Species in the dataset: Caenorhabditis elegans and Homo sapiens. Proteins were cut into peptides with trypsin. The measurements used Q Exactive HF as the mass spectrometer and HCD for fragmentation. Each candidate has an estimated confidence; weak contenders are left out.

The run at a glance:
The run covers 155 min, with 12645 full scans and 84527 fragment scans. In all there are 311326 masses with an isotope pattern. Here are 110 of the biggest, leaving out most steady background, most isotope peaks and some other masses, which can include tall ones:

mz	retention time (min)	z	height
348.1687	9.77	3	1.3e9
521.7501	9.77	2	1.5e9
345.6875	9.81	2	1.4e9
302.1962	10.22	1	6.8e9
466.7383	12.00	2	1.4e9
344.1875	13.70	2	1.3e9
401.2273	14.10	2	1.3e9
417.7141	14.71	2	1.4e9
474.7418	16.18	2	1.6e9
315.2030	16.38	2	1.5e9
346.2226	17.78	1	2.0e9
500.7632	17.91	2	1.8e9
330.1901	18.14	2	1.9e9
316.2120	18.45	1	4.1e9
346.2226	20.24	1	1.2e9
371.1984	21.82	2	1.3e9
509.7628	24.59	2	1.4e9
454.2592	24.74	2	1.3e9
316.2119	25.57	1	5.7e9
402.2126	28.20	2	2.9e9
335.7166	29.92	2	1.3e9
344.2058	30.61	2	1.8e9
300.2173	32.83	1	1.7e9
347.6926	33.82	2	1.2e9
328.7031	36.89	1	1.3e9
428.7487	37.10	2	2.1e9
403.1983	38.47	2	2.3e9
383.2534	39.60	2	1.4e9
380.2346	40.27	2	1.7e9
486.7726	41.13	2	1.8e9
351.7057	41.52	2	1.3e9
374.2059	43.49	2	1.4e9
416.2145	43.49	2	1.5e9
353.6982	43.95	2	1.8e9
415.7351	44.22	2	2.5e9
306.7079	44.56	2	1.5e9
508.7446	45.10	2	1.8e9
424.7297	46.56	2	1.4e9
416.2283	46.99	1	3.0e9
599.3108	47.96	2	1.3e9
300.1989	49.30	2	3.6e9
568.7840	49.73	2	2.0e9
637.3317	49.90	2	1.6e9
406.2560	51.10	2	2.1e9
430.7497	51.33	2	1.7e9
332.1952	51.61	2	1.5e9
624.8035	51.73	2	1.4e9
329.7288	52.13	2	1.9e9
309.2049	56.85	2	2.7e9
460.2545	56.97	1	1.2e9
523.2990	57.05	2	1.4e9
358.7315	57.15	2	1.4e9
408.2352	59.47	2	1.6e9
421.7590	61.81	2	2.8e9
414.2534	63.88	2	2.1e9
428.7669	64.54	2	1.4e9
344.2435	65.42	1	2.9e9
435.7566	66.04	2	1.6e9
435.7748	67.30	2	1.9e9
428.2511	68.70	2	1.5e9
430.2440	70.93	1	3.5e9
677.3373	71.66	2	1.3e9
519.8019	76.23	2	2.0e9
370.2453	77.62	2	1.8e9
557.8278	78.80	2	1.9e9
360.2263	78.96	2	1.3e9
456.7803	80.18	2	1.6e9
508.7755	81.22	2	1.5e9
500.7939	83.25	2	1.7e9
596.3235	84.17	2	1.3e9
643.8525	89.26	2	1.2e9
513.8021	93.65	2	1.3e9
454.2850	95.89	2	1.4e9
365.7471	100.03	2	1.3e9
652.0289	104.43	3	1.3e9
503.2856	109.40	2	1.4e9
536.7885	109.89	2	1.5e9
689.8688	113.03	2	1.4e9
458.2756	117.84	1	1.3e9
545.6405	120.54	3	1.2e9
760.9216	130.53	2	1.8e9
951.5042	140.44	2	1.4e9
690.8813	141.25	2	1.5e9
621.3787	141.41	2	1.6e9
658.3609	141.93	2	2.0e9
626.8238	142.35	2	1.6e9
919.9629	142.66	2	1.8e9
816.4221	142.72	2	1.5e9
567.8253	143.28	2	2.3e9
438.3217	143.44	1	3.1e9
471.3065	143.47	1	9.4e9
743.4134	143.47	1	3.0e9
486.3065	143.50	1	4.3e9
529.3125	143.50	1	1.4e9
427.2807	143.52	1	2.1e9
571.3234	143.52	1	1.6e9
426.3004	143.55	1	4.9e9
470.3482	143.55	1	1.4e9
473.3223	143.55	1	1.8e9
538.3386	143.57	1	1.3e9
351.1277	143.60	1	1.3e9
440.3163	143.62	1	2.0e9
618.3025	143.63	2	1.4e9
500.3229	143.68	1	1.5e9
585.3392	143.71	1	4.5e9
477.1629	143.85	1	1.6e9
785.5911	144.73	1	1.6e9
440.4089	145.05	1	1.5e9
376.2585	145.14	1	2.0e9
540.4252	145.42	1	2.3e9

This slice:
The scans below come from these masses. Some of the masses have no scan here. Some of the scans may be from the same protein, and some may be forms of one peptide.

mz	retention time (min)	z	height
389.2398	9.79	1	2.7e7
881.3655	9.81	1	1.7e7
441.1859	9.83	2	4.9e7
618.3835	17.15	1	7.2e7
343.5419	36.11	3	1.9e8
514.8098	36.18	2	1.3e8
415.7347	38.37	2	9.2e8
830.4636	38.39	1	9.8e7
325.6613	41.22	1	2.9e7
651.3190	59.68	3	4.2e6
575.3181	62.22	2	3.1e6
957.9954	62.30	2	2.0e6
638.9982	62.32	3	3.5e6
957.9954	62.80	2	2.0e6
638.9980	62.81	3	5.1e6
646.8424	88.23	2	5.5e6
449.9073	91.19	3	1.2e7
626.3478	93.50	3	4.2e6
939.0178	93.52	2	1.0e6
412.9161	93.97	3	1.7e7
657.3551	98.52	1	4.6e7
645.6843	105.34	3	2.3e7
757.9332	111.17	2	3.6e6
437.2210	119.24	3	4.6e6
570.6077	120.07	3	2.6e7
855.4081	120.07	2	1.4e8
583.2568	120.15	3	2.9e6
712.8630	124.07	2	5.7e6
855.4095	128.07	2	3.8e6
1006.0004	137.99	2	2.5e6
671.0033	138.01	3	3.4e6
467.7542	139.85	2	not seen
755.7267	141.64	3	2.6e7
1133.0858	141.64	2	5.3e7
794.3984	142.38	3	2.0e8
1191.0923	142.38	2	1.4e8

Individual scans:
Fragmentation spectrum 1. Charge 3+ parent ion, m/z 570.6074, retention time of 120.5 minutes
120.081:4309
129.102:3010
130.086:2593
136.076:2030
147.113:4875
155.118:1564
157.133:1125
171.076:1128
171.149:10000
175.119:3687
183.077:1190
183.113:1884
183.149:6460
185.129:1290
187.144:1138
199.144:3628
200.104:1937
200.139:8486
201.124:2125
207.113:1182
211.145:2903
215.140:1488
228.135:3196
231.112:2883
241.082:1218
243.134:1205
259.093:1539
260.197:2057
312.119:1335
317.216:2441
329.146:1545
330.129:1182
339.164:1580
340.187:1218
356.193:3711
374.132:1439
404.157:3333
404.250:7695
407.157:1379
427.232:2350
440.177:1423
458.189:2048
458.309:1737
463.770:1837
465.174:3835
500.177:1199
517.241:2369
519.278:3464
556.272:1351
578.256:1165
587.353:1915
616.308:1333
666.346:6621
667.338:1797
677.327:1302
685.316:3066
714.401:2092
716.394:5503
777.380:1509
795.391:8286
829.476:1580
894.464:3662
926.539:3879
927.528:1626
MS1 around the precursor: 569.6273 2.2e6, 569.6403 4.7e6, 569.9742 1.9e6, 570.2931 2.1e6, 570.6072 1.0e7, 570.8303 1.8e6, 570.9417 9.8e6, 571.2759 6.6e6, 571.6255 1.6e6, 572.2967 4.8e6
ID: NIQAEEMVEFDSGIK - confident, 99%
Matched peaks: F immonium = 120.08; y(1)-H2O = 129.10; y(1)-NH3 = 130.09; y(1) = 147.11; internal-QA = 200.10; a(2) = 200.14; b(2) = 228.14; internal-EE-H2O = 241.08; internal-EE = 259.09; y(2) = 260.20; internal-AEE-H2O = 312.12; y(3) = 317.22; internal-QAE = 329.15; internal-AEE = 330.13; b(3)-NH3 = 339.16; b(3) = 356.19; y(4) = 404.25; internal-FDSG = 407.16; b(4) = 427.23; internal-QAEE = 458.19; y(5) = 519.28; b(5) = 556.27; y(6) = 666.35; b(6) = 685.32; y(7)-H2O = 777.38; y(7) = 795.39; y(8) = 894.46

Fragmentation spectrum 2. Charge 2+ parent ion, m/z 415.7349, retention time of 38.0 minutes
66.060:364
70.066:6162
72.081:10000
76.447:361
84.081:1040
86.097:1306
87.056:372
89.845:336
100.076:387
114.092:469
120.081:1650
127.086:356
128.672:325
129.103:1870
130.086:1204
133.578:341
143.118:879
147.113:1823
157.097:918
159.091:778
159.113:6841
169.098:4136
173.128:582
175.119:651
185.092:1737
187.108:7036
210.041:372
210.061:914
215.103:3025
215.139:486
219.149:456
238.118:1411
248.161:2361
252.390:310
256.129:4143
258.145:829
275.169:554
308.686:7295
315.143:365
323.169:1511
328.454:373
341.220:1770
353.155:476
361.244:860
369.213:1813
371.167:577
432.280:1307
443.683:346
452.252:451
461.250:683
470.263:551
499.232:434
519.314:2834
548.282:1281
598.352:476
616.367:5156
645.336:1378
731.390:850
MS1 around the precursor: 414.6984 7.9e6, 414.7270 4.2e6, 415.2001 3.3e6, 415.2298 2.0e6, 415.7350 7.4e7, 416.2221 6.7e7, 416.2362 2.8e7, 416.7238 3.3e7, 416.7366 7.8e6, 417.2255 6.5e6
ID: VDPSAITK - confident, 99%
Matched peaks: P immonium = 70.07; V immonium = 72.08; K-NH3 immonium = 84.08; L/I immonium = 86.10; y(1)-H2O = 129.10; y(1)-NH3 = 130.09; y(1) = 147.11; internal-PS-CO = 157.10; internal-PS = 185.09; a(2) = 187.11; b(2) = 215.10; internal-IT = 215.14; internal-PSA-H2O = 238.12; y(2) = 248.16; internal-PSA = 256.13; y(6) 2+ = 308.69; y(3) = 361.24; internal-PSAI = 369.21; y(4) = 432.28; internal-PSAIT = 470.26; y(5) = 519.31; y(6)-H2O = 598.35; y(6) = 616.37; y(7) = 731.39

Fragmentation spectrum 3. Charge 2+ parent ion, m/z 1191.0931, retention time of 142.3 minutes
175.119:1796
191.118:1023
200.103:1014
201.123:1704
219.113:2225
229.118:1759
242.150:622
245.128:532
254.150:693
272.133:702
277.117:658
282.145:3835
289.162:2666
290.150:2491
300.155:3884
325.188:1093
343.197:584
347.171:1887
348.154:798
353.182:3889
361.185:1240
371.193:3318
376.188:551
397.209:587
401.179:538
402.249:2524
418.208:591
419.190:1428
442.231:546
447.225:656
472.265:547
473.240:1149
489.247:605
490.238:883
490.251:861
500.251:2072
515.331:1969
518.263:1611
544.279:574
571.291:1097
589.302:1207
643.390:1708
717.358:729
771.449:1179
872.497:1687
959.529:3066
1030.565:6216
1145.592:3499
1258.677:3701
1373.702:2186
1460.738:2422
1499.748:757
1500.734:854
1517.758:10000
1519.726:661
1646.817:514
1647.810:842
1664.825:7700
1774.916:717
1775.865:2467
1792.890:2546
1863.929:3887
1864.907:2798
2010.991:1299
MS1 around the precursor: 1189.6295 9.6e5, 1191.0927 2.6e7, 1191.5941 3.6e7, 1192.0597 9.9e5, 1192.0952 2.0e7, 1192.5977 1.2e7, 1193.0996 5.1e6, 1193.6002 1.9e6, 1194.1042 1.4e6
ID: EVAAFAQFGSDLDASTQQLLNR - confident, 99%
Matched peaks: y(1) = 175.12; internal-AF-CO = 191.12; internal-AQ = 200.10; a(2) = 201.12; internal-AF = 219.11; b(2) = 229.12; internal-QL = 242.15; y(2)-NH3 = 272.13; b(3)-H2O = 282.15; y(2) = 289.16; internal-AAF = 290.15; b(3) = 300.16; a(4) = 343.20; internal-FAQ = 347.17; b(4)-H2O = 353.18; internal-AAFA = 361.19; b(4) = 371.19; y(3) = 402.25; internal-AFAQ = 418.21; b(5)-H2O = 500.25; y(4) = 515.33; b(5) = 518.26; b(6)-H2O = 571.29; b(6) = 589.30; y(5) = 643.39; b(7) = 717.36; y(6) = 771.45; y(7) = 872.50; y(8) = 959.53; y(9) = 1030.57; y(10) = 1145.59; y(11) = 1258.68; y(12) = 1373.70; y(13) = 1460.74; y(14)-H2O = 1499.75; y(14)-NH3 = 1500.73; y(14) = 1517.76; y(15)-H2O = 1646.82; y(15)-NH3 = 1647.81; y(15) = 1664.83; y(16)-NH3 = 1775.87; y(16) = 1792.89; y(17) = 1863.93; y(18) = 2010.99

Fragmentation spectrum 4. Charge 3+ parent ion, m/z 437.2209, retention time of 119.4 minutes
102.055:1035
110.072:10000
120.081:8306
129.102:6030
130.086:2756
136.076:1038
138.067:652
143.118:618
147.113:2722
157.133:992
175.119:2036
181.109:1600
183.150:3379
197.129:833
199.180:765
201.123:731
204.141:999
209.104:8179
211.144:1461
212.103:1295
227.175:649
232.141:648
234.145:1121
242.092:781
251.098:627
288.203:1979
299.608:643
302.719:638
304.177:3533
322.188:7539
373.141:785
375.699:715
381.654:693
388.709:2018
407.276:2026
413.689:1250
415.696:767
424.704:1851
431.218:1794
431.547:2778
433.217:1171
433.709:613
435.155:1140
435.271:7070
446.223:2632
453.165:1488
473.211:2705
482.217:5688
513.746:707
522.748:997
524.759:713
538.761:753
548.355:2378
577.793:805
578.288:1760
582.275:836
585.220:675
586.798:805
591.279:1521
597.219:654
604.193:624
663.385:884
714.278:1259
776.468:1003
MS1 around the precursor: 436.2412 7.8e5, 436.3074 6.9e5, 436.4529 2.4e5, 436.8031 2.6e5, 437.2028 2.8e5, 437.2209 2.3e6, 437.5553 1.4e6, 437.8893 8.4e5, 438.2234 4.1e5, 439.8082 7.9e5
ID: HALIIFDDLSK with a calcium ion in place of two protons (+37.947 Da); the site is not settled - fairly confident, 90%
Matched peaks: H immonium = 110.07; F immonium = 120.08; y(1)-H2O = 129.10; y(1)-NH3 = 130.09; y(1) = 147.11; a(2) = 181.11; internal-LI-CO = 199.18; internal-LS = 201.12; b(2) = 209.10; internal-LI = 227.18; y(2) = 234.15; y(5)-NH3 2+ = 299.61; b(3)-H2O = 304.18; b(3) = 322.19; y(6)-NH3 2+ = 373.14; y(6) 2+ = 381.65; a(4) = 407.28; b(7)-H2O 2+ = 415.70; b(7) 2+ = 424.70; precursor-H2O 3+ = 431.22; precursor-NH3 3+ = 431.55; b(4) = 435.27; b(8)-H2O 2+ = 473.21; b(8) 2+ = 482.22; b(9) 2+ = 538.76; b(5) = 548.36; y(10)-H2O 2+ = 577.79; y(10)-NH3 2+ = 578.29; b(10) 2+ = 582.28; y(10) 2+ = 586.80; y(5)-H2O = 597.22

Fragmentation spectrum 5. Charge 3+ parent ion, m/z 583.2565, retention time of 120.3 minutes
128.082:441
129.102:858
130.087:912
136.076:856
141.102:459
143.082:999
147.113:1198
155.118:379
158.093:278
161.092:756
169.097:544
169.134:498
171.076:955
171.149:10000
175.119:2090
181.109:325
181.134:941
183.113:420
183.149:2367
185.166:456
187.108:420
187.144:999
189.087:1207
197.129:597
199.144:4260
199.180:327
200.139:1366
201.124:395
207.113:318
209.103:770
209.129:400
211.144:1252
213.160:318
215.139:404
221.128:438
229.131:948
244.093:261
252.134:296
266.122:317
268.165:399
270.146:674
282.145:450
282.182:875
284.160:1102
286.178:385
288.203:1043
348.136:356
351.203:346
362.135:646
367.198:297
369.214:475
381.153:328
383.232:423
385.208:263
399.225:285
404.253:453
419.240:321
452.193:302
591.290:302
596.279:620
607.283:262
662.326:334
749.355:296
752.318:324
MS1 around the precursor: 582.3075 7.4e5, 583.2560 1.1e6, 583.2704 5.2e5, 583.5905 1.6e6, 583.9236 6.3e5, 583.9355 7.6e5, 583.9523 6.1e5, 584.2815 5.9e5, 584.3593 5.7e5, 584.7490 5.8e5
ID: NIQAEEMVEFDSGIK with a calcium ion in place of two protons (+37.947 Da) (unlocalised) - doubtful, 35%; else anything else - leaning, 65%
Matched peaks: y(1)-H2O = 129.10; y(1)-NH3 = 130.09; y(1) = 147.11; a(2) = 200.14; y(4) = 404.25; y(13)-NH3 2+ = 752.32

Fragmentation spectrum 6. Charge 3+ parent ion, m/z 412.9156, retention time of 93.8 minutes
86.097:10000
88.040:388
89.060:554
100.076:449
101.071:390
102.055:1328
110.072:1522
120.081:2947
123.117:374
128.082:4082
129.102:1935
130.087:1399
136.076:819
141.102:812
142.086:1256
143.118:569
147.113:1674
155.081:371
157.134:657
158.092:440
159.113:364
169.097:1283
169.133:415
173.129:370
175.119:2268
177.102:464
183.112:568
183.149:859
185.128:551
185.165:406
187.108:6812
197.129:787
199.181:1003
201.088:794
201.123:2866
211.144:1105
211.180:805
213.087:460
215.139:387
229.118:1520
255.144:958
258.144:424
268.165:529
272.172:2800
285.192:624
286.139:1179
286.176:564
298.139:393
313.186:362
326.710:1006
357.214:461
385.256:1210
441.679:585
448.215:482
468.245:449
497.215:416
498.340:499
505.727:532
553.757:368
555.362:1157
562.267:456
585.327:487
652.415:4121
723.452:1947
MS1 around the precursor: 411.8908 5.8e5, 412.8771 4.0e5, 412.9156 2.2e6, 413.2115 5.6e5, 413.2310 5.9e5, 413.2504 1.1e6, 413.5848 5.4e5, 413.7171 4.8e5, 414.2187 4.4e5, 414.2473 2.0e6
ID: VEVK[Carboxymethyl]APGIIPR - leaning, 75%; else anything else - doubtful, 25%
Matched peaks: L/I immonium = 86.10; E immonium = 102.06; internal-AP-CO = 141.10; internal-PG = 155.08; y(1)-NH3 = 158.09; internal-AP = 169.10; y(1) = 175.12; internal-IP-CO = 183.15; a(2) = 201.12; internal-IP = 211.14; b(2) = 229.12; y(2)-NH3 = 255.14; internal-K[Carboxymethyl]A = 258.14; internal-PGI = 268.17; y(2) = 272.17; internal-VK[Carboxymethyl] = 286.18; y(6) 2+ = 326.71; internal-VK[Carboxymethyl]A = 357.21; y(3) = 385.26; y(4) = 498.34; y(5) = 555.36; b(5) = 585.33; y(6) = 652.42; y(7) = 723.45

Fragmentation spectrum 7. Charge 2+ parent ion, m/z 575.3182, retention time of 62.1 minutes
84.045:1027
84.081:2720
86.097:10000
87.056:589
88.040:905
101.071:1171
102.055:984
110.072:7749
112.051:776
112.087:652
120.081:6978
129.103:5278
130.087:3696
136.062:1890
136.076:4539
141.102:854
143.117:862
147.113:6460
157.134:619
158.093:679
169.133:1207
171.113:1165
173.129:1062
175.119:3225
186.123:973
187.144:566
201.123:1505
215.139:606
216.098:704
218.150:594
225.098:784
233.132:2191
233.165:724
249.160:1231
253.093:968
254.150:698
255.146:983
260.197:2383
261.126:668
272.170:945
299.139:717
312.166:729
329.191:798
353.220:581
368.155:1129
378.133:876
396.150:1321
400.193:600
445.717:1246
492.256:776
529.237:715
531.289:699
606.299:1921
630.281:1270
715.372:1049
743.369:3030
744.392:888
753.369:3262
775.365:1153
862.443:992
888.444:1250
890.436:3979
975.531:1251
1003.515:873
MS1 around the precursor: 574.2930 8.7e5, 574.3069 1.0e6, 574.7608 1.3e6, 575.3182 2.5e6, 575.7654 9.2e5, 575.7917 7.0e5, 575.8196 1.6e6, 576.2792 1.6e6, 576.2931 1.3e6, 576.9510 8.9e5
ID: RQDETLFLK - confident, 99%
Matched peaks: E-H2O immonium = 84.05; K-NH3 immonium = 84.08; L/I immonium = 86.10; D immonium = 88.04; Q immonium = 101.07; E immonium = 102.06; R-NH3 immonium = 112.09; F immonium = 120.08; y(1)-H2O = 129.10; y(1)-NH3 = 130.09; y(1) = 147.11; y(2) = 260.20; b(3) = 400.19; b(7) 2+ = 445.72; b(4) = 529.24; b(5) = 630.28; a(6) = 715.37; b(6) = 743.37; a(7) = 862.44; b(7) = 890.44; a(8) = 975.53; b(8) = 1003.52

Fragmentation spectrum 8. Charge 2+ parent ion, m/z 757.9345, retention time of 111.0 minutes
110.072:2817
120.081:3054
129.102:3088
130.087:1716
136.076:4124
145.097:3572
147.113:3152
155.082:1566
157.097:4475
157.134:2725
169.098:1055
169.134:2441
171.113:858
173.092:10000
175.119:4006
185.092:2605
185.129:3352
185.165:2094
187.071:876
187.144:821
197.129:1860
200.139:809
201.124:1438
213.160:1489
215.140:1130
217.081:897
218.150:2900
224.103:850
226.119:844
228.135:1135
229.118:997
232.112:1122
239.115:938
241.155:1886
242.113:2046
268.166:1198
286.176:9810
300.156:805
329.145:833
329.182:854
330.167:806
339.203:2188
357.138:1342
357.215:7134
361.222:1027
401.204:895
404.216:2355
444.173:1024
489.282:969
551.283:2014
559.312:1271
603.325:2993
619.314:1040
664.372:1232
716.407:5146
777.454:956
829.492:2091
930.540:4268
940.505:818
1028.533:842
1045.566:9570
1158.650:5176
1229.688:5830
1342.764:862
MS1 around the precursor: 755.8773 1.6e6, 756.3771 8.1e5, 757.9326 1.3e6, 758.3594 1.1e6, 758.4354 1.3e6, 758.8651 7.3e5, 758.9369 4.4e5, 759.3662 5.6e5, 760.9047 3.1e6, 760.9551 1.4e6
ID: TAIAIDTIINQK[Carboxymethyl]R - leaning, 75%; else anything else - doubtful, 25%
Matched peaks: a(2) = 145.10; b(2)-H2O = 155.08; internal-AI-CO = 157.13; b(2) = 173.09; y(1) = 175.12; internal-AI = 185.13; internal-TI-CO = 187.14; internal-TI-H2O = 197.13; internal-IN-CO = 200.14; internal-ID-CO = 201.12; internal-TI = 215.14; internal-DT = 217.08; internal-IN = 228.14; internal-ID = 229.12; b(3)-H2O = 268.17; b(3) = 286.18; internal-AID = 300.16; internal-IDT = 330.17; b(4)-H2O = 339.20; b(4) = 357.22; y(2) = 361.22; internal-AIDT = 401.20; y(3) = 489.28; y(4) = 603.33; y(5) = 716.41; y(6) = 829.49; y(7) = 930.54; y(8)-NH3 = 1028.53; y(8) = 1045.57; y(9) = 1158.65; y(10) = 1229.69; y(11) = 1342.76

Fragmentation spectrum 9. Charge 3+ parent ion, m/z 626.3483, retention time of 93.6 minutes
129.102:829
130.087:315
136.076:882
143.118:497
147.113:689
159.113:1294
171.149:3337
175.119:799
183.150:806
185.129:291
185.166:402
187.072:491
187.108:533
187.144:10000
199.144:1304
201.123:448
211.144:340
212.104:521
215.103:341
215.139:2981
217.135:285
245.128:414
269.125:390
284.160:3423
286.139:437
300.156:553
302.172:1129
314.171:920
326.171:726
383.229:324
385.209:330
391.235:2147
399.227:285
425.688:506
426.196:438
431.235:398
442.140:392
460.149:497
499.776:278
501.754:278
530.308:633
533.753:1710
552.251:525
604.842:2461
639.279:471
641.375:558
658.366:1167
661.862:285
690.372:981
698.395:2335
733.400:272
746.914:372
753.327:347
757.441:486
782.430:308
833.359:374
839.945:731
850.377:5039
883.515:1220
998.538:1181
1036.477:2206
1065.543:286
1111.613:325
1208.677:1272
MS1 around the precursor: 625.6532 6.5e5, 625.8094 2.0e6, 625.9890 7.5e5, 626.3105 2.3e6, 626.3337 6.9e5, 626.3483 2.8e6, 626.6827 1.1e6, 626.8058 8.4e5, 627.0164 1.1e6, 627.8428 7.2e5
ID: VVDALGNPIDGKGPIANAR - confident, 99%
Matched peaks: a(2) = 171.15; y(1) = 175.12; b(2) = 199.14; internal-GNP = 269.13; internal-VDA = 286.14; internal-DAL = 300.16; b(3) = 314.17; internal-PID = 326.17; b(4) = 385.21; internal-VDAL = 399.23; y(4) = 431.24; y(10) 2+ = 499.78; y(12) 2+ = 604.84; y(6) = 641.38; y(13) 2+ = 661.86; y(14) 2+ = 690.37; y(7) = 698.40; y(15) 2+ = 746.91; y(16) 2+ = 782.43; y(17) 2+ = 839.95; y(9) = 883.52; y(10) = 998.54; y(11) = 1111.61; y(12) = 1208.68

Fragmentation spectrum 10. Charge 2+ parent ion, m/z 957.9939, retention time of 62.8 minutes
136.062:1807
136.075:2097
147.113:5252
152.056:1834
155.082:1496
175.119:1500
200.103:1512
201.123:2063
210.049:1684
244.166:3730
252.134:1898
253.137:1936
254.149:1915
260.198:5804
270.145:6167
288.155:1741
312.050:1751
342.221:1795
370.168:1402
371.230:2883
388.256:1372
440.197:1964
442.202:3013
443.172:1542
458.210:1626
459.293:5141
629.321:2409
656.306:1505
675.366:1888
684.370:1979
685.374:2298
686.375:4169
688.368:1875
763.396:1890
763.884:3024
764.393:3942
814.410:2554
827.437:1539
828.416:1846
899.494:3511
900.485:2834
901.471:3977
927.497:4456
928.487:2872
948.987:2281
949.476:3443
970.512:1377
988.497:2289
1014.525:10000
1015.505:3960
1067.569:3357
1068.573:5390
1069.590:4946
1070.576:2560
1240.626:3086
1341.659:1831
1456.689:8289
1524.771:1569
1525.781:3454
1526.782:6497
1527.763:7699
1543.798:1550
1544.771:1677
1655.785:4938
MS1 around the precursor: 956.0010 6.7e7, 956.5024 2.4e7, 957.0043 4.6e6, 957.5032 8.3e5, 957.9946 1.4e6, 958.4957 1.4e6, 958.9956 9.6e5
ID: TIREEGQISPQ[Deamidated]TDAQLK - confident, 98%
Matched peaks: y(1) = 147.11; y(2) = 260.20; y(3)-NH3 = 371.23; y(3) = 388.26; y(4) = 459.29; b(5) = 629.32; y(6) = 675.37; y(14)-H2O 2+ = 763.88; b(7) = 814.41; a(8) = 899.49; y(8) = 901.47; b(8) = 927.50; precursor-H2O 2+ = 948.99; precursor-NH3 2+ = 949.48; y(9) = 988.50; b(9) = 1014.53; b(11) = 1240.63; b(12) = 1341.66; b(13) = 1456.69; y(14) = 1544.77; b(15) = 1655.79

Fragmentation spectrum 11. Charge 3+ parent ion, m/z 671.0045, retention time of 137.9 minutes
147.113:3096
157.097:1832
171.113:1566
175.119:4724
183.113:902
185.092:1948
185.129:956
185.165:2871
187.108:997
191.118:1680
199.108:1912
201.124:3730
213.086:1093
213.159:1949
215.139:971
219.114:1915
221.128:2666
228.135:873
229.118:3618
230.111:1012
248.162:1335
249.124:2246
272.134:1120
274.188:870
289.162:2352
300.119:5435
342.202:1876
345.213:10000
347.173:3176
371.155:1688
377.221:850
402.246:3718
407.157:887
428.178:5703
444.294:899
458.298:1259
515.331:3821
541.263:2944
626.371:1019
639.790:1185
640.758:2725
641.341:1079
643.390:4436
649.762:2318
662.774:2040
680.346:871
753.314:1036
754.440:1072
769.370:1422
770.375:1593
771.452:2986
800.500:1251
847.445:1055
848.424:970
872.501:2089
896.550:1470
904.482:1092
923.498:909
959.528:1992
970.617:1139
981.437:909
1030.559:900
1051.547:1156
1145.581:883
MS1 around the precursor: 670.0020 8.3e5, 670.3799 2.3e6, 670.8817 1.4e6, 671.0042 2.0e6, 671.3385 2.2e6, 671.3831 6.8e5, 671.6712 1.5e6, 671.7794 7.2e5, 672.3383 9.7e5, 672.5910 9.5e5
Compared with scan 3, this peptide measures about 370.18 Da lighter. Shared peaks include scan 3's y(3), y(4), y(5), y(6), y(7), y(8), y(9) and y(10). Shifted by that mass: scan 3's b(7) to 347.17 (b(3) here).
ID: FAQFGSDLDASTQQLLNR - confident, 99%
Matched peaks: y(1) = 175.12; a(2) = 191.12; b(2) = 219.11; y(2)-NH3 = 272.13; y(2) = 289.16; b(3) = 347.17; y(3) = 402.25; internal-FGSD = 407.16; y(4) = 515.33; y(5)-NH3 = 626.37; y(5) = 643.39; b(7) = 753.31; y(6) = 771.45; y(7) = 872.50; y(8) = 959.53; b(9) = 981.44; y(9) = 1030.56; y(10) = 1145.58

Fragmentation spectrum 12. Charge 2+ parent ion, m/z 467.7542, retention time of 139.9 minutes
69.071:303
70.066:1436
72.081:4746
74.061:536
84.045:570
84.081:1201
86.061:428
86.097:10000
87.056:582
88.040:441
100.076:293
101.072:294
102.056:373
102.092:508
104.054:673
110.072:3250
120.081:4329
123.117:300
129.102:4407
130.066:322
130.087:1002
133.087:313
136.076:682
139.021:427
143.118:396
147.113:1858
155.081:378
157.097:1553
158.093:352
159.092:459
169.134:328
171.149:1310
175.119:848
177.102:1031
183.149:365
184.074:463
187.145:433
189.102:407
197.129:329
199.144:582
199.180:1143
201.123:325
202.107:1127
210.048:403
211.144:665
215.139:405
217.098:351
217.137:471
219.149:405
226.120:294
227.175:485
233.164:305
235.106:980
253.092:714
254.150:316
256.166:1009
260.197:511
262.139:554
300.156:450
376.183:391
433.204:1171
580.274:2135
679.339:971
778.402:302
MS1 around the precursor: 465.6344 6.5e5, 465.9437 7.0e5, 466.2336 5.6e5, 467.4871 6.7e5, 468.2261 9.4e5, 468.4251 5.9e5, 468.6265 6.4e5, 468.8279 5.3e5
ID: GVVVFGNDK - confident, 99%
Matched peaks: V immonium = 72.08; K-NH3 immonium = 84.08; N immonium = 87.06; D immonium = 88.04; F immonium = 120.08; a(2) = 129.10; y(1)-NH3 = 130.09; y(1) = 147.11; b(2) = 157.10; b(3) = 256.17; y(2) = 262.14; y(3) = 376.18; y(4) = 433.20; y(5) = 580.27; y(6) = 679.34

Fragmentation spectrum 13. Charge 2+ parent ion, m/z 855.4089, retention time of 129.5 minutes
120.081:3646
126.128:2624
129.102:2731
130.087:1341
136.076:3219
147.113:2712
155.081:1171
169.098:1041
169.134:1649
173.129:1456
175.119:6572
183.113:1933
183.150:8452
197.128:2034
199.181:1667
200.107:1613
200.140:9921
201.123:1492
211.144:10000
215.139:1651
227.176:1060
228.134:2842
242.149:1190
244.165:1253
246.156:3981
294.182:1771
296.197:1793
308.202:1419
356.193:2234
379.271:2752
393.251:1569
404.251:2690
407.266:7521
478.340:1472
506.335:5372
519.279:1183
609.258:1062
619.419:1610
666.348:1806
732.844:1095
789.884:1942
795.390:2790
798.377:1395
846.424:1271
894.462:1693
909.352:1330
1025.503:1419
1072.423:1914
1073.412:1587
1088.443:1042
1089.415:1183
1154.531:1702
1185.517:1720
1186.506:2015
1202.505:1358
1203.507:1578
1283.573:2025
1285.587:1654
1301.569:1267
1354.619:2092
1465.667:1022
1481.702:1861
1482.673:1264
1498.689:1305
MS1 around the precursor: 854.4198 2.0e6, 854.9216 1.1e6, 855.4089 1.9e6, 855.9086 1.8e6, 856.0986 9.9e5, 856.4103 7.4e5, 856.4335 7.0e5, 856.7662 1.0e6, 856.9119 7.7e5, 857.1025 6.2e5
Same neutral mass as scan 1, at another charge, but 9 min later. Recurring here: scan 1's b(2), b(3), y(1), y(4), y(5), y(6), y(7) and y(8).
ID: NIQAEEMVEFDSGIK - confident, 99%
Matched peaks: F immonium = 120.08; y(1)-H2O = 129.10; y(1)-NH3 = 130.09; y(1) = 147.11; a(2) = 200.14; b(2) = 228.13; b(3) = 356.19; y(4) = 404.25; y(5) = 519.28; y(6) = 666.35; y(13)-H2O 2+ = 732.84; y(7) = 795.39; y(14) 2+ = 798.38; y(8) = 894.46; y(9) = 1025.50; y(10) = 1154.53; y(11) = 1283.57; y(12) = 1354.62; y(13)-NH3 = 1465.67; y(13) = 1482.67

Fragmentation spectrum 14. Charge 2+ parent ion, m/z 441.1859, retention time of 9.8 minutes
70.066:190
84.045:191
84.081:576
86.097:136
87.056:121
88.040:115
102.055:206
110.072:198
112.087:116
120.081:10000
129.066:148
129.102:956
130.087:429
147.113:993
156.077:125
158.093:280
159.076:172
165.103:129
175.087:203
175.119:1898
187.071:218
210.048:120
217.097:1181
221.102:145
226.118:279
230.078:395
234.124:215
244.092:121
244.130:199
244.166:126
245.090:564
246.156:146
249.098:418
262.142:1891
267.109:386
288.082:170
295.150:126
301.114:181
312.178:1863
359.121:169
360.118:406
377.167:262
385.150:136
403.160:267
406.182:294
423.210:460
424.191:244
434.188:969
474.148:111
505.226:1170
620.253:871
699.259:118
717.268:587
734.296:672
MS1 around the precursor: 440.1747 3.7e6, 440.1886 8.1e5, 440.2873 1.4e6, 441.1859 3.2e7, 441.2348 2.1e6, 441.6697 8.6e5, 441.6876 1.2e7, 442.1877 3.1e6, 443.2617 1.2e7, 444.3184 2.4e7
ID: FNDAGDDK - confident, 99%
Matched peaks: K-NH3 immonium = 84.08; N immonium = 87.06; D immonium = 88.04; F immonium = 120.08; internal-AG = 129.07; y(1)-H2O = 129.10; y(1)-NH3 = 130.09; y(1) = 147.11; internal-DA-CO = 159.08; internal-DA = 187.07; internal-ND = 230.08; a(2) = 234.12; internal-DAG = 244.09; y(2)-H2O = 244.13; b(2)-NH3 = 245.09; y(2) = 262.14; internal-GDD = 288.08; internal-NDA = 301.11; internal-DAGD = 359.12; b(3)-NH3 = 360.12; y(3) = 377.17; y(4) = 434.19; y(5) = 505.23; y(6) = 620.25; y(7)-NH3 = 717.27; y(7) = 734.30

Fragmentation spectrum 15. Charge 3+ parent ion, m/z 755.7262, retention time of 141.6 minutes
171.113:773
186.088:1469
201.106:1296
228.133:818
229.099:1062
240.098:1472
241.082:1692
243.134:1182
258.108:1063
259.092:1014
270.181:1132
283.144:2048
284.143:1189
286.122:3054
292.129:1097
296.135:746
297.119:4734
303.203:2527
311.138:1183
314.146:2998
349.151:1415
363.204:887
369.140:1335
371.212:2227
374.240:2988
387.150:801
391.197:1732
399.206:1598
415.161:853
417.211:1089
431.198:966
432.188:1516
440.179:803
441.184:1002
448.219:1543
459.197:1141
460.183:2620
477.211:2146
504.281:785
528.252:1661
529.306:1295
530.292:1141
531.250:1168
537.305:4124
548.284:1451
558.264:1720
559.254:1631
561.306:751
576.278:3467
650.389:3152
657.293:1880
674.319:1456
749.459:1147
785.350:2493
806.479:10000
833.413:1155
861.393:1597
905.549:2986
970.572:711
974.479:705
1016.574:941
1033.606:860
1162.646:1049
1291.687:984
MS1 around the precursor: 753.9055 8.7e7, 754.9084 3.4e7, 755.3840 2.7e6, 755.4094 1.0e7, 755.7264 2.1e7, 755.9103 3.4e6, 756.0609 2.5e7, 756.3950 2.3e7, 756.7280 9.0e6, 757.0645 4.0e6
ID: QGQYVPMGIEEQVGVIYAGVK - confident, 99%
Matched peaks: internal-GI = 171.11; b(2) = 186.09; internal-PM-CO = 201.11; internal-QV = 228.13; internal-PM = 229.10; internal-EQ-H2O = 240.10; internal-EE-H2O = 241.08; internal-IE = 243.13; internal-EQ = 258.11; internal-EE = 259.09; internal-GVI = 270.18; internal-PMG = 286.12; internal-QY = 292.13; b(3)-H2O = 296.14; b(3)-NH3 = 297.12; y(3) = 303.20; b(3) = 314.15; internal-GQY = 349.15; internal-EEQ-H2O = 369.14; y(4) = 374.24; internal-EEQ = 387.15; internal-QYV = 391.20; internal-PMGI = 399.21; internal-MGIE = 431.20; internal-GQYV = 448.22; b(4)-H2O = 459.20; b(4)-NH3 = 460.18; b(4) = 477.21; internal-PMGIE = 528.25; y(5) = 537.31; a(5) = 548.28; b(5)-H2O = 558.26; b(5)-NH3 = 559.25; b(5) = 576.28; y(6) = 650.39; internal-PMGIEE = 657.29; y(7) = 749.46; y(8) = 806.48; b(8) = 861.39; y(9) = 905.55; b(9) = 974.48; y(10)-NH3 = 1016.57; y(10) = 1033.61; y(11) = 1162.65; y(12) = 1291.69

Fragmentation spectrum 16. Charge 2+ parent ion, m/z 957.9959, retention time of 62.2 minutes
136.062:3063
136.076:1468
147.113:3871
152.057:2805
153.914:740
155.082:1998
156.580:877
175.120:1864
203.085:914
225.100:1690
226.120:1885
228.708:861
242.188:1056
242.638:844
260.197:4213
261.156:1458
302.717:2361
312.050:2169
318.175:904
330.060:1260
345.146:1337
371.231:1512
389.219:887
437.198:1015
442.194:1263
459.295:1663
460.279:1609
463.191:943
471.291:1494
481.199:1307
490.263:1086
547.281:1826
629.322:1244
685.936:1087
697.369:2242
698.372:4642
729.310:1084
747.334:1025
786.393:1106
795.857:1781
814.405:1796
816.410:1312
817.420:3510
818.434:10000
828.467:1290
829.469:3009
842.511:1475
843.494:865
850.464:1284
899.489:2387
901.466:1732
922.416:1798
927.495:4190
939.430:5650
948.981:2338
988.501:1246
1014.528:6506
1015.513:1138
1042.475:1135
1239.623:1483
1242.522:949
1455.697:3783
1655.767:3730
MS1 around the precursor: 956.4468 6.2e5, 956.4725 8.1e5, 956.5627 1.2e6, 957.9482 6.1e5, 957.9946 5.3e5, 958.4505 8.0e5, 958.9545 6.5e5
Same precursor as scan 10. A modification may sit on another residue here, which would move the fragments between the two sites. Shared peaks include scan 10's b(7), b(8), b(9), b(15), y(1), y(2), y(8) and y(9).
ID: TIREEGQISPQTDAQ[Deamidated]LK - confident, 98%
Matched peaks: y(1) = 147.11; y(2)-H2O = 242.19; y(2) = 260.20; y(3)-H2O = 371.23; internal-PQTD = 442.19; y(4) = 460.28; b(10)-H2O 2+ = 547.28; b(5) = 629.32; y(7)-H2O = 786.39; b(7) = 814.41; a(8) = 899.49; y(8) = 901.47; b(8) = 927.50; precursor-H2O 2+ = 948.98; y(9) = 988.50; b(9) = 1014.53; b(11) = 1239.62; b(13) = 1455.70; b(15) = 1655.77

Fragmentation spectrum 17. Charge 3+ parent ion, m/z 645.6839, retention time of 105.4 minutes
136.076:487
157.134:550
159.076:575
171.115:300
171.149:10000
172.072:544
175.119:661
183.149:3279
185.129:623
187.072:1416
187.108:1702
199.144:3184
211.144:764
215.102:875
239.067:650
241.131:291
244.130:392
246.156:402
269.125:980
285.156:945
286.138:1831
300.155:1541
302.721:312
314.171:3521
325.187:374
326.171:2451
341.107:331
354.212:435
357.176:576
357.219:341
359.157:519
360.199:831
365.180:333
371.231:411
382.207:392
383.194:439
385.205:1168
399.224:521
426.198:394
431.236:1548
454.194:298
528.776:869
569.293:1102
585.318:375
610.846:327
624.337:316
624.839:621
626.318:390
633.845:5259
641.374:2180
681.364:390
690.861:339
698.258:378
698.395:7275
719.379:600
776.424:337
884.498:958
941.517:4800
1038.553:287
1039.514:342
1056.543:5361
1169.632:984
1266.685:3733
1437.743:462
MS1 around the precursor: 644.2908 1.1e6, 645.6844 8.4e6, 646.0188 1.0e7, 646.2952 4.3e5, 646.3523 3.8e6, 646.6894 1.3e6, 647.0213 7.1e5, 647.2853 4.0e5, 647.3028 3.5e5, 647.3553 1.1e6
Compared with scan 9, this peptide measures about 58.01 Da heavier. The peaks in common include scan 9's b(2), b(3), b(4), y(1), y(4), y(6) and y(7). Shifted by that mass, divided by the ion's charge: scan 9's y(9) to 941.52, y(10) to 1056.54, y(10) 2+ to 528.78, y(11) to 1169.63, y(12) to 1266.69.
ID: VVDALGNPIDGK[Carboxymethyl]GPIANAR - leaning, 75%; else anything else - doubtful, 25%
Matched peaks: internal-AL-CO = 157.13; internal-DA-CO = 159.08; internal-LG = 171.12; a(2) = 171.15; internal-GN = 172.07; y(1) = 175.12; internal-PI-CO = 183.15; internal-AL = 185.13; internal-DA = 187.07; internal-VD-CO = 187.11; b(2) = 199.14; internal-PI = 211.14; internal-VD = 215.10; internal-GK[Carboxymethyl] = 244.13; y(2) = 246.16; internal-GNP = 269.13; internal-LGN = 285.16; internal-VDA = 286.14; internal-DAL = 300.16; b(3) = 314.17; internal-NPI = 325.19; internal-PID = 326.17; internal-DALG = 357.18; internal-DGK[Carboxymethyl] = 359.16; y(3) = 360.20; internal-LGNP = 382.21; internal-PIDG = 383.19; b(4) = 385.21; internal-VDAL = 399.22; y(4) = 431.24; y(10) 2+ = 528.78; internal-PIDGK[Carboxymethyl] = 569.29; y(11) 2+ = 585.32; y(12)-H2O 2+ = 624.84; internal-PIDGK[Carboxymethyl]G = 626.32; y(12) 2+ = 633.85; y(6) = 641.37; y(7)-NH3 = 681.36; y(13) 2+ = 690.86; y(7) = 698.40; y(14) 2+ = 719.38; y(8) = 884.50; y(9) = 941.52; y(10)-NH3 = 1039.51; y(10) = 1056.54; y(11) = 1169.63; y(12) = 1266.69; y(14) = 1437.74

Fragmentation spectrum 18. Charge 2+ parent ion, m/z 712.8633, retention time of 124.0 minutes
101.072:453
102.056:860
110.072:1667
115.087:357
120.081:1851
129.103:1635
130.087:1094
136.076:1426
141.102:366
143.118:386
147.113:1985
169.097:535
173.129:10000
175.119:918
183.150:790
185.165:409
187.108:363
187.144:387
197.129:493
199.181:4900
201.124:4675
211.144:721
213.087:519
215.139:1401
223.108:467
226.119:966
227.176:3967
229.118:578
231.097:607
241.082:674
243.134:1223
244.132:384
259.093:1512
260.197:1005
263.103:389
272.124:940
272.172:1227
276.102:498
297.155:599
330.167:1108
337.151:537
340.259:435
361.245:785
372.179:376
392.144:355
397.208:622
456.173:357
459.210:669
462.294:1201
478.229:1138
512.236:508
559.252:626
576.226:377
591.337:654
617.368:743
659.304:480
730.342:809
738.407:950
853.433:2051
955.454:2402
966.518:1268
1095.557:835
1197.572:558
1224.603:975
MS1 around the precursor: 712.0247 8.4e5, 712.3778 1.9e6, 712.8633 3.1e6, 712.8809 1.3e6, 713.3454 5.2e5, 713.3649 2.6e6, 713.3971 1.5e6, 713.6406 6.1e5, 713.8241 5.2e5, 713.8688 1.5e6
ID: SLEEIDFETTLK - confident, 99%
Matched peaks: E immonium = 102.06; F immonium = 120.08; y(1)-H2O = 129.10; y(1)-NH3 = 130.09; y(1) = 147.11; a(2) = 173.13; internal-TL-CO = 187.14; internal-TL-H2O = 197.13; b(2) = 201.12; internal-ET-H2O = 213.09; internal-TL = 215.14; internal-ID = 229.12; internal-ET = 231.10; internal-EE-H2O = 241.08; internal-LE = 243.13; internal-EE = 259.09; y(2) = 260.20; internal-DF = 263.10; b(3) = 330.17; y(3) = 361.25; internal-LEE = 372.18; internal-DFE = 392.14; b(4) = 459.21; y(4) = 462.29; y(5) = 591.34; y(6) = 738.41; y(7) = 853.43; y(8) = 966.52; y(9) = 1095.56; y(10) = 1224.60
Further peaks fit a co-eluting peptide: LIIEPQAFDSYK, 2+, precursor 712.38. Ions: b(2) = 227.18; b(3) = 340.26; y(3) = 397.21; y(4) = 512.24; y(5) = 659.30; y(6) = 730.34; y(8) = 955.45

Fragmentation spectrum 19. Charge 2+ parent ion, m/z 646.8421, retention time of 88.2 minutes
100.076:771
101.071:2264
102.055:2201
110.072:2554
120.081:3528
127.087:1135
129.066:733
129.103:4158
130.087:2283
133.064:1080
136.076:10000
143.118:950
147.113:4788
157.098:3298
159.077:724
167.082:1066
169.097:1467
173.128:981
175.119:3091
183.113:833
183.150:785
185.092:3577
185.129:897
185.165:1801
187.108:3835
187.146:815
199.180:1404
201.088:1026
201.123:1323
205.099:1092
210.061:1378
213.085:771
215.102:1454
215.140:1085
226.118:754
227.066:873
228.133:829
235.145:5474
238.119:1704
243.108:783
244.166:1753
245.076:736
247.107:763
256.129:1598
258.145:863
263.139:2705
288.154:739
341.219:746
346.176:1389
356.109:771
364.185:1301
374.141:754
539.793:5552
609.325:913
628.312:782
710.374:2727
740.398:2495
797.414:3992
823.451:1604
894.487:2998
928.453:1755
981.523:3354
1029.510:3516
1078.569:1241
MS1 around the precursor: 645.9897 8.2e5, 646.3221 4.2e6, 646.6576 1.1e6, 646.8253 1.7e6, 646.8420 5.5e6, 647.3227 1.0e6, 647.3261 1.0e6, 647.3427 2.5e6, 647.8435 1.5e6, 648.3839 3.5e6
Relative to scan 2, the neutral mass is about 462.21 Da heavier. Shared peaks include that scan's b(2) and y(1). Moved by the same mass: that scan's y(2) to 710.37 (y(5) here), y(3) to 823.45 (y(6) here), y(4) to 894.49 (y(7) here), y(5) to 981.52 (y(8) here), y(6) to 1078.57 (y(9) here).
ID: VDPSAITK[Carboxymethyl]FEK - leaning, 75%; else anything else - doubtful, 25%
Matched peaks: E immonium = 102.06; F immonium = 120.08; y(1)-H2O = 129.10; y(1)-NH3 = 130.09; y(1) = 147.11; a(2) = 187.11; b(2) = 215.10; internal-PSA-H2O = 238.12; internal-PSA = 256.13; y(2)-H2O = 258.15; y(9) 2+ = 539.79; y(4) = 609.33; y(5) = 710.37; y(6) = 823.45; y(7) = 894.49; y(8) = 981.52; y(9) = 1078.57

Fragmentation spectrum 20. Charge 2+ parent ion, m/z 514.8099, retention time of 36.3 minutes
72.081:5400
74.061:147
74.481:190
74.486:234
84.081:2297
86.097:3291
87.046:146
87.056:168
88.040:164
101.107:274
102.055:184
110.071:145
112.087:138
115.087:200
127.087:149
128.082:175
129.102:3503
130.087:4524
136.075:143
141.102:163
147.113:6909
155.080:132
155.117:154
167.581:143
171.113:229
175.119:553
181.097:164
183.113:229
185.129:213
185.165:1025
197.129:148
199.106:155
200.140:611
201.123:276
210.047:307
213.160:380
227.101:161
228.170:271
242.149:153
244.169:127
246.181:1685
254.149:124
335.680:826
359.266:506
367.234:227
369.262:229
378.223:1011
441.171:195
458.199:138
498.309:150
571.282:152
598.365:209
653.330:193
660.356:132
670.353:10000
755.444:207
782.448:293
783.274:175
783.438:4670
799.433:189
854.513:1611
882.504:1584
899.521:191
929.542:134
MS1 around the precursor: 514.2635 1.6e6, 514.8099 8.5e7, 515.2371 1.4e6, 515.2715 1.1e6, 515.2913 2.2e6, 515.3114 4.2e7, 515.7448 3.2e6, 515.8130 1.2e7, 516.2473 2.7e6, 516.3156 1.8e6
ID: VIREGDIVK - confident, 99%
Matched peaks: V immonium = 72.08; K-NH3 immonium = 84.08; L/I immonium = 86.10; D immonium = 88.04; K immonium = 101.11; E immonium = 102.06; R-NH3 immonium = 112.09; y(1)-H2O = 129.10; y(1)-NH3 = 130.09; y(1) = 147.11; a(2) = 185.17; b(2) = 213.16; y(2)-H2O = 228.17; y(2) = 246.18; b(6) 2+ = 335.68; y(3) = 359.27; b(3) = 369.26; internal-REGD = 458.20; b(4) = 498.31; b(6)-NH3 = 653.33; y(6) = 660.36; b(6) = 670.35; a(7) = 755.44; b(7) = 783.44; y(7)-NH3 = 799.43; a(8) = 854.51; b(8) = 882.50; y(8) = 929.54

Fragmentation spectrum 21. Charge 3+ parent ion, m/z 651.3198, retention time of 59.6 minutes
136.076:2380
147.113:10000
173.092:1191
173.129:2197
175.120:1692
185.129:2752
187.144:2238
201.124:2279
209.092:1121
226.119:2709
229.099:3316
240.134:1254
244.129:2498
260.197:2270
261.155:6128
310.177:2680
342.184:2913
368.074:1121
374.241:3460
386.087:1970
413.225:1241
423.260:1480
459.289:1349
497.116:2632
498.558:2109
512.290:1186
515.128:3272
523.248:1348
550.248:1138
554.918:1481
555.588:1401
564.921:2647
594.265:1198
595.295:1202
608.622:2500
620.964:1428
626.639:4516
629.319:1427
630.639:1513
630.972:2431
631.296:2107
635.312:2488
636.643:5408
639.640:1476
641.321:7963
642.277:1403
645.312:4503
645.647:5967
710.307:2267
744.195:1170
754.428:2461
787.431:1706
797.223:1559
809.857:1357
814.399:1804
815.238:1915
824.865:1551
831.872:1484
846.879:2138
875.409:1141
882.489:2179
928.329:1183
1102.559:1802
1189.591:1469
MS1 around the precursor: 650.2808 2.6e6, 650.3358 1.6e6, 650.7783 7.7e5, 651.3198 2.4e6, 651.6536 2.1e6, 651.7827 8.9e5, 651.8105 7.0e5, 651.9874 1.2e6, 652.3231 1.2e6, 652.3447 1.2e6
ID: TIREEGQISPQTDAQLK and a calcium ion in place of two protons (+37.947 Da), position not fixed by the fragments - doubtful, 30%; else anything else - leaning, 70%
Matched peaks: y(1) = 147.11; a(2) = 187.14; y(2) = 260.20; y(4) = 459.29; y(5)-H2O = 594.27; b(5) = 629.32; precursor-H2O 3+ = 645.31; precursor-NH3 3+ = 645.65; b(7) = 814.40; b(15) 2+ = 846.88

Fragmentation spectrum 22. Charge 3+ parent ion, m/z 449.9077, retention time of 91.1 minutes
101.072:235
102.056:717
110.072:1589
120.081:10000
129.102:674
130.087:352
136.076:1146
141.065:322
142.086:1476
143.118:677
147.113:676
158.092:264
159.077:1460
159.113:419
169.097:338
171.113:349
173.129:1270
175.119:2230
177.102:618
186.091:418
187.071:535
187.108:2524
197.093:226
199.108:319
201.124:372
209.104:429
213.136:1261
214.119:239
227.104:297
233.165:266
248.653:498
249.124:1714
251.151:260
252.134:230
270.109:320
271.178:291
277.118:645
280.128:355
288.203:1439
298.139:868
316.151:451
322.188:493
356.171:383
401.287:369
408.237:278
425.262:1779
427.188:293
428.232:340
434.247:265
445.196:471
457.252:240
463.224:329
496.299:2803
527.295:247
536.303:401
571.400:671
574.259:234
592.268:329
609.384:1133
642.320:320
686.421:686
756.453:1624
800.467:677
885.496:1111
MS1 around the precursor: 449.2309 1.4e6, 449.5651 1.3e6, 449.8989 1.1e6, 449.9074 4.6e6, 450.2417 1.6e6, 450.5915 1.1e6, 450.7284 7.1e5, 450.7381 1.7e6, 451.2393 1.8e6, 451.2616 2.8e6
ID: FEK[Carboxymethyl]EFLAHLR - leaning, 75%; else anything else - doubtful, 25%
Matched peaks: E immonium = 102.06; H immonium = 110.07; F immonium = 120.08; y(1)-NH3 = 158.09; y(1) = 175.12; internal-AH = 209.10; y(3) 2+ = 213.14; y(4) 2+ = 248.65; a(2) = 249.12; internal-HL = 251.15; y(2)-NH3 = 271.18; b(2) = 277.12; y(2) = 288.20; internal-EK[Carboxymethyl]-H2O = 298.14; internal-EK[Carboxymethyl] = 316.15; internal-LAH = 322.19; y(3)-NH3 = 408.24; y(3) = 425.26; y(7)-H2O 2+ = 434.25; internal-EK[Carboxymethyl]E = 445.20; b(3) = 463.22; y(4) = 496.30; y(8)-H2O 2+ = 527.30; y(8) 2+ = 536.30; b(4) = 592.27; y(5) = 609.38; y(6) = 756.45; y(7) = 885.50

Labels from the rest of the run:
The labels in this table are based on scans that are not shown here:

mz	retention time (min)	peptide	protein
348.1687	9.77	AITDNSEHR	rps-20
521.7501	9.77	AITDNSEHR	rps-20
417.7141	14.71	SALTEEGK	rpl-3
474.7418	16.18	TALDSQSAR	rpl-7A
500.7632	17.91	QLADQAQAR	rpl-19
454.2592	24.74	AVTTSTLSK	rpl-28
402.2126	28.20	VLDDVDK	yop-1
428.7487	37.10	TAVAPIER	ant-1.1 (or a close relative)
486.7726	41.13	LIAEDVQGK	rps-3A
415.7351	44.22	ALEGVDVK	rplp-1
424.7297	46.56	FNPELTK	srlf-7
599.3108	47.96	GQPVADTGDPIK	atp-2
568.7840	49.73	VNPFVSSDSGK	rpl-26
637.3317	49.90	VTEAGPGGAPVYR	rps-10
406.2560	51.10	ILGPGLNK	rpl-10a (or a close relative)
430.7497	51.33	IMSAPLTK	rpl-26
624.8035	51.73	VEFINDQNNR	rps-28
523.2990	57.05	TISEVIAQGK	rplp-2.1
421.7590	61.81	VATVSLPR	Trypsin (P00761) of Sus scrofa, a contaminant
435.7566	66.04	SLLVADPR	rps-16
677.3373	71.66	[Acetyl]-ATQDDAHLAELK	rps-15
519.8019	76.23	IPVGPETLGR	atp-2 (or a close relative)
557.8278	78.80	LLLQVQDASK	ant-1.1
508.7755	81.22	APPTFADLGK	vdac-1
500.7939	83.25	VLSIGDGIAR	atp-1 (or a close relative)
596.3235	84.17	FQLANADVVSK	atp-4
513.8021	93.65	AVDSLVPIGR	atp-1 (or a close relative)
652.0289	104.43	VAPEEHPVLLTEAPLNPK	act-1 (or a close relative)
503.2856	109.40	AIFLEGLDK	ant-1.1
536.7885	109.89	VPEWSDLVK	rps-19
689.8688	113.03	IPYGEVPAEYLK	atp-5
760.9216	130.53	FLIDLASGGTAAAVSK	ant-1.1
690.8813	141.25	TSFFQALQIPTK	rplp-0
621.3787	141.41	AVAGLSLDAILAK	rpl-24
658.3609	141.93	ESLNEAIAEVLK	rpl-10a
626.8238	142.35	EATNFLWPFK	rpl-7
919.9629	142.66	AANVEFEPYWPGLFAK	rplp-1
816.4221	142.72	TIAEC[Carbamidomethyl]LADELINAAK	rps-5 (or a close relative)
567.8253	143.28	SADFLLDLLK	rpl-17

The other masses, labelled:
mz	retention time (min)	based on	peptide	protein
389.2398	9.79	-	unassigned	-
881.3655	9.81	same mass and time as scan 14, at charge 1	FNDAGDDK	atp-1
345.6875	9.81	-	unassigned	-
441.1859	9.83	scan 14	FNDAGDDK	atp-1
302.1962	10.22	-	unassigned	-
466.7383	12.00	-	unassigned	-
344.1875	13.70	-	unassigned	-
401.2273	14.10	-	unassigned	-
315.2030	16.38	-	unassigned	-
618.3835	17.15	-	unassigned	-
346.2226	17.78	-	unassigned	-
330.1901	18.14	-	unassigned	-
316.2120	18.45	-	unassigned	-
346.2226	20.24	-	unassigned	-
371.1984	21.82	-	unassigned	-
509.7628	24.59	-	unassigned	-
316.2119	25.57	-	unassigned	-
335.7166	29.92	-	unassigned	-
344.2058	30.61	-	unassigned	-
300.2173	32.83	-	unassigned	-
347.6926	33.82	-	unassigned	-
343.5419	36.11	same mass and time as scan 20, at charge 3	VIREGDIVK	atp-1
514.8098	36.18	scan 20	VIREGDIVK	atp-1
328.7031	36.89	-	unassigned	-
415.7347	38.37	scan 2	VDPSAITK	atp-1
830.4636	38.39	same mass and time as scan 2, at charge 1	VDPSAITK	atp-1
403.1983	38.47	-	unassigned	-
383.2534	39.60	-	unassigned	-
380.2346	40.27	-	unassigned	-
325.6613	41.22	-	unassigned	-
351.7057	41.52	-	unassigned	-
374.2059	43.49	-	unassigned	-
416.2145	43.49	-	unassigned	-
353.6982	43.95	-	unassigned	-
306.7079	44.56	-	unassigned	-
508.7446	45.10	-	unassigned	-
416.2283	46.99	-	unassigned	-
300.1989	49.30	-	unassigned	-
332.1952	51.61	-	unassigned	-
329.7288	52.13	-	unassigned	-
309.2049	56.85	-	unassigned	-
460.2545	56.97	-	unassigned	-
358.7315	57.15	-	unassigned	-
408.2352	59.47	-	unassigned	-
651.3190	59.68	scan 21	TIREEGQISPQTDAQLK plus a calcium ion in place of two protons (+37.947 Da), site not determined (only a guess)	atp-1, if the peptide is right
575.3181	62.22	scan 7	RQDETLFLK	ddx-23
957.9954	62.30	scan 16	TIREEGQISPQTDAQ[Deamidated]LK	atp-1
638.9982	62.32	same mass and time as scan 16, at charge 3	TIREEGQISPQTDAQ[Deamidated]LK	atp-1
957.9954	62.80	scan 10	TIREEGQISPQ[Deamidated]TDAQLK	atp-1
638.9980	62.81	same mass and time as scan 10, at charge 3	TIREEGQISPQ[Deamidated]TDAQLK	atp-1
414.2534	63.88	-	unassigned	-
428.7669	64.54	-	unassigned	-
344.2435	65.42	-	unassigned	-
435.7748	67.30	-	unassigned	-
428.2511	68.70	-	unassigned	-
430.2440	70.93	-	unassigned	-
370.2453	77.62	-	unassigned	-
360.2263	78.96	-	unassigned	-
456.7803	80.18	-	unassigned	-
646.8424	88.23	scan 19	VDPSAITK[Carboxymethyl]FEK (uncertain)	atp-1, if the peptide is right
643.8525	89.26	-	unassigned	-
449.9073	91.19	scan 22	FEK[Carboxymethyl]EFLAHLR (uncertain)	atp-1, if the peptide is right
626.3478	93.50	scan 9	VVDALGNPIDGKGPIANAR	atp-1
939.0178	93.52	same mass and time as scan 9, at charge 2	VVDALGNPIDGKGPIANAR	atp-1
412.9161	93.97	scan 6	VEVK[Carboxymethyl]APGIIPR (uncertain)	atp-1, if the peptide is right
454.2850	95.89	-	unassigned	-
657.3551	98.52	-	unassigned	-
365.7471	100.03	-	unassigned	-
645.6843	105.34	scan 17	VVDALGNPIDGK[Carboxymethyl]GPIANAR (uncertain)	atp-1, if the peptide is right
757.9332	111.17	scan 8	TAIAIDTIINQK[Carboxymethyl]R (uncertain)	atp-1, if the peptide is right
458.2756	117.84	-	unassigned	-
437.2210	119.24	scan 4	HALIIFDDLSK, carrying a calcium ion in place of two protons (+37.947 Da) at an undetermined site	atp-1
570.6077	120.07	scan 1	NIQAEEMVEFDSGIK	atp-1
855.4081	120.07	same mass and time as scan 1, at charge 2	NIQAEEMVEFDSGIK	atp-1
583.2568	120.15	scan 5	NIQAEEMVEFDSGIK and a calcium ion in place of two protons (+37.947 Da), position not fixed by the fragments (only a guess)	atp-1, if the peptide is right
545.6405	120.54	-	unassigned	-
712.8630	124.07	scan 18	SLEEIDFETTLK	gldi-1
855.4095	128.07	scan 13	NIQAEEMVEFDSGIK	atp-1
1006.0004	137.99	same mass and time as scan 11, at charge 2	FAQFGSDLDASTQQLLNR	atp-1
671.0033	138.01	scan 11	FAQFGSDLDASTQQLLNR	atp-1
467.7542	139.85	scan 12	GVVVFGNDK	atp-1 (or a close relative)
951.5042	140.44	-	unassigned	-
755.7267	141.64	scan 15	QGQYVPMGIEEQVGVIYAGVK	atp-1
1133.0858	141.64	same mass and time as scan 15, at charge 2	QGQYVPMGIEEQVGVIYAGVK	atp-1
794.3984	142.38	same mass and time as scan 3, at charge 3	EVAAFAQFGSDLDASTQQLLNR	atp-1
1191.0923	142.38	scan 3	EVAAFAQFGSDLDASTQQLLNR	atp-1
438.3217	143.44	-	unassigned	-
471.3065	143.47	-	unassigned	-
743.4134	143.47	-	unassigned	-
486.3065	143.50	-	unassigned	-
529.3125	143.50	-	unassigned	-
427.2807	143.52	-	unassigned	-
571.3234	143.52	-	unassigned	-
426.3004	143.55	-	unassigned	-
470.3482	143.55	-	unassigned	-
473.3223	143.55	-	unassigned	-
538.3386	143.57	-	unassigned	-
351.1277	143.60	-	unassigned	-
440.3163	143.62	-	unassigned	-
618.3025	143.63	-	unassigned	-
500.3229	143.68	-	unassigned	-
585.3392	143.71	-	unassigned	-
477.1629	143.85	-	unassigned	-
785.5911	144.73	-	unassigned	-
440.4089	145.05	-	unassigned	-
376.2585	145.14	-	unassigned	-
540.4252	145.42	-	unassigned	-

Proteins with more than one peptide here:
- Scans 1, 2, 3, 4, 9, 10, 11, 12, 13, 14, 15, 16 and 20: 11 peptides of ATP synthase subunit alpha, mitochondrial (atp-1, Q9XXK1). These scans cover residues 74-88, 100-117, 135-153, 217-224, 291-301, 427-448, 458-478, 484-491 and 510-526 of its 538 residues. 1 of the peptides could also come from a close relative. Scans 5, 6, 8, 17, 19, 21 and 22 may belong here too.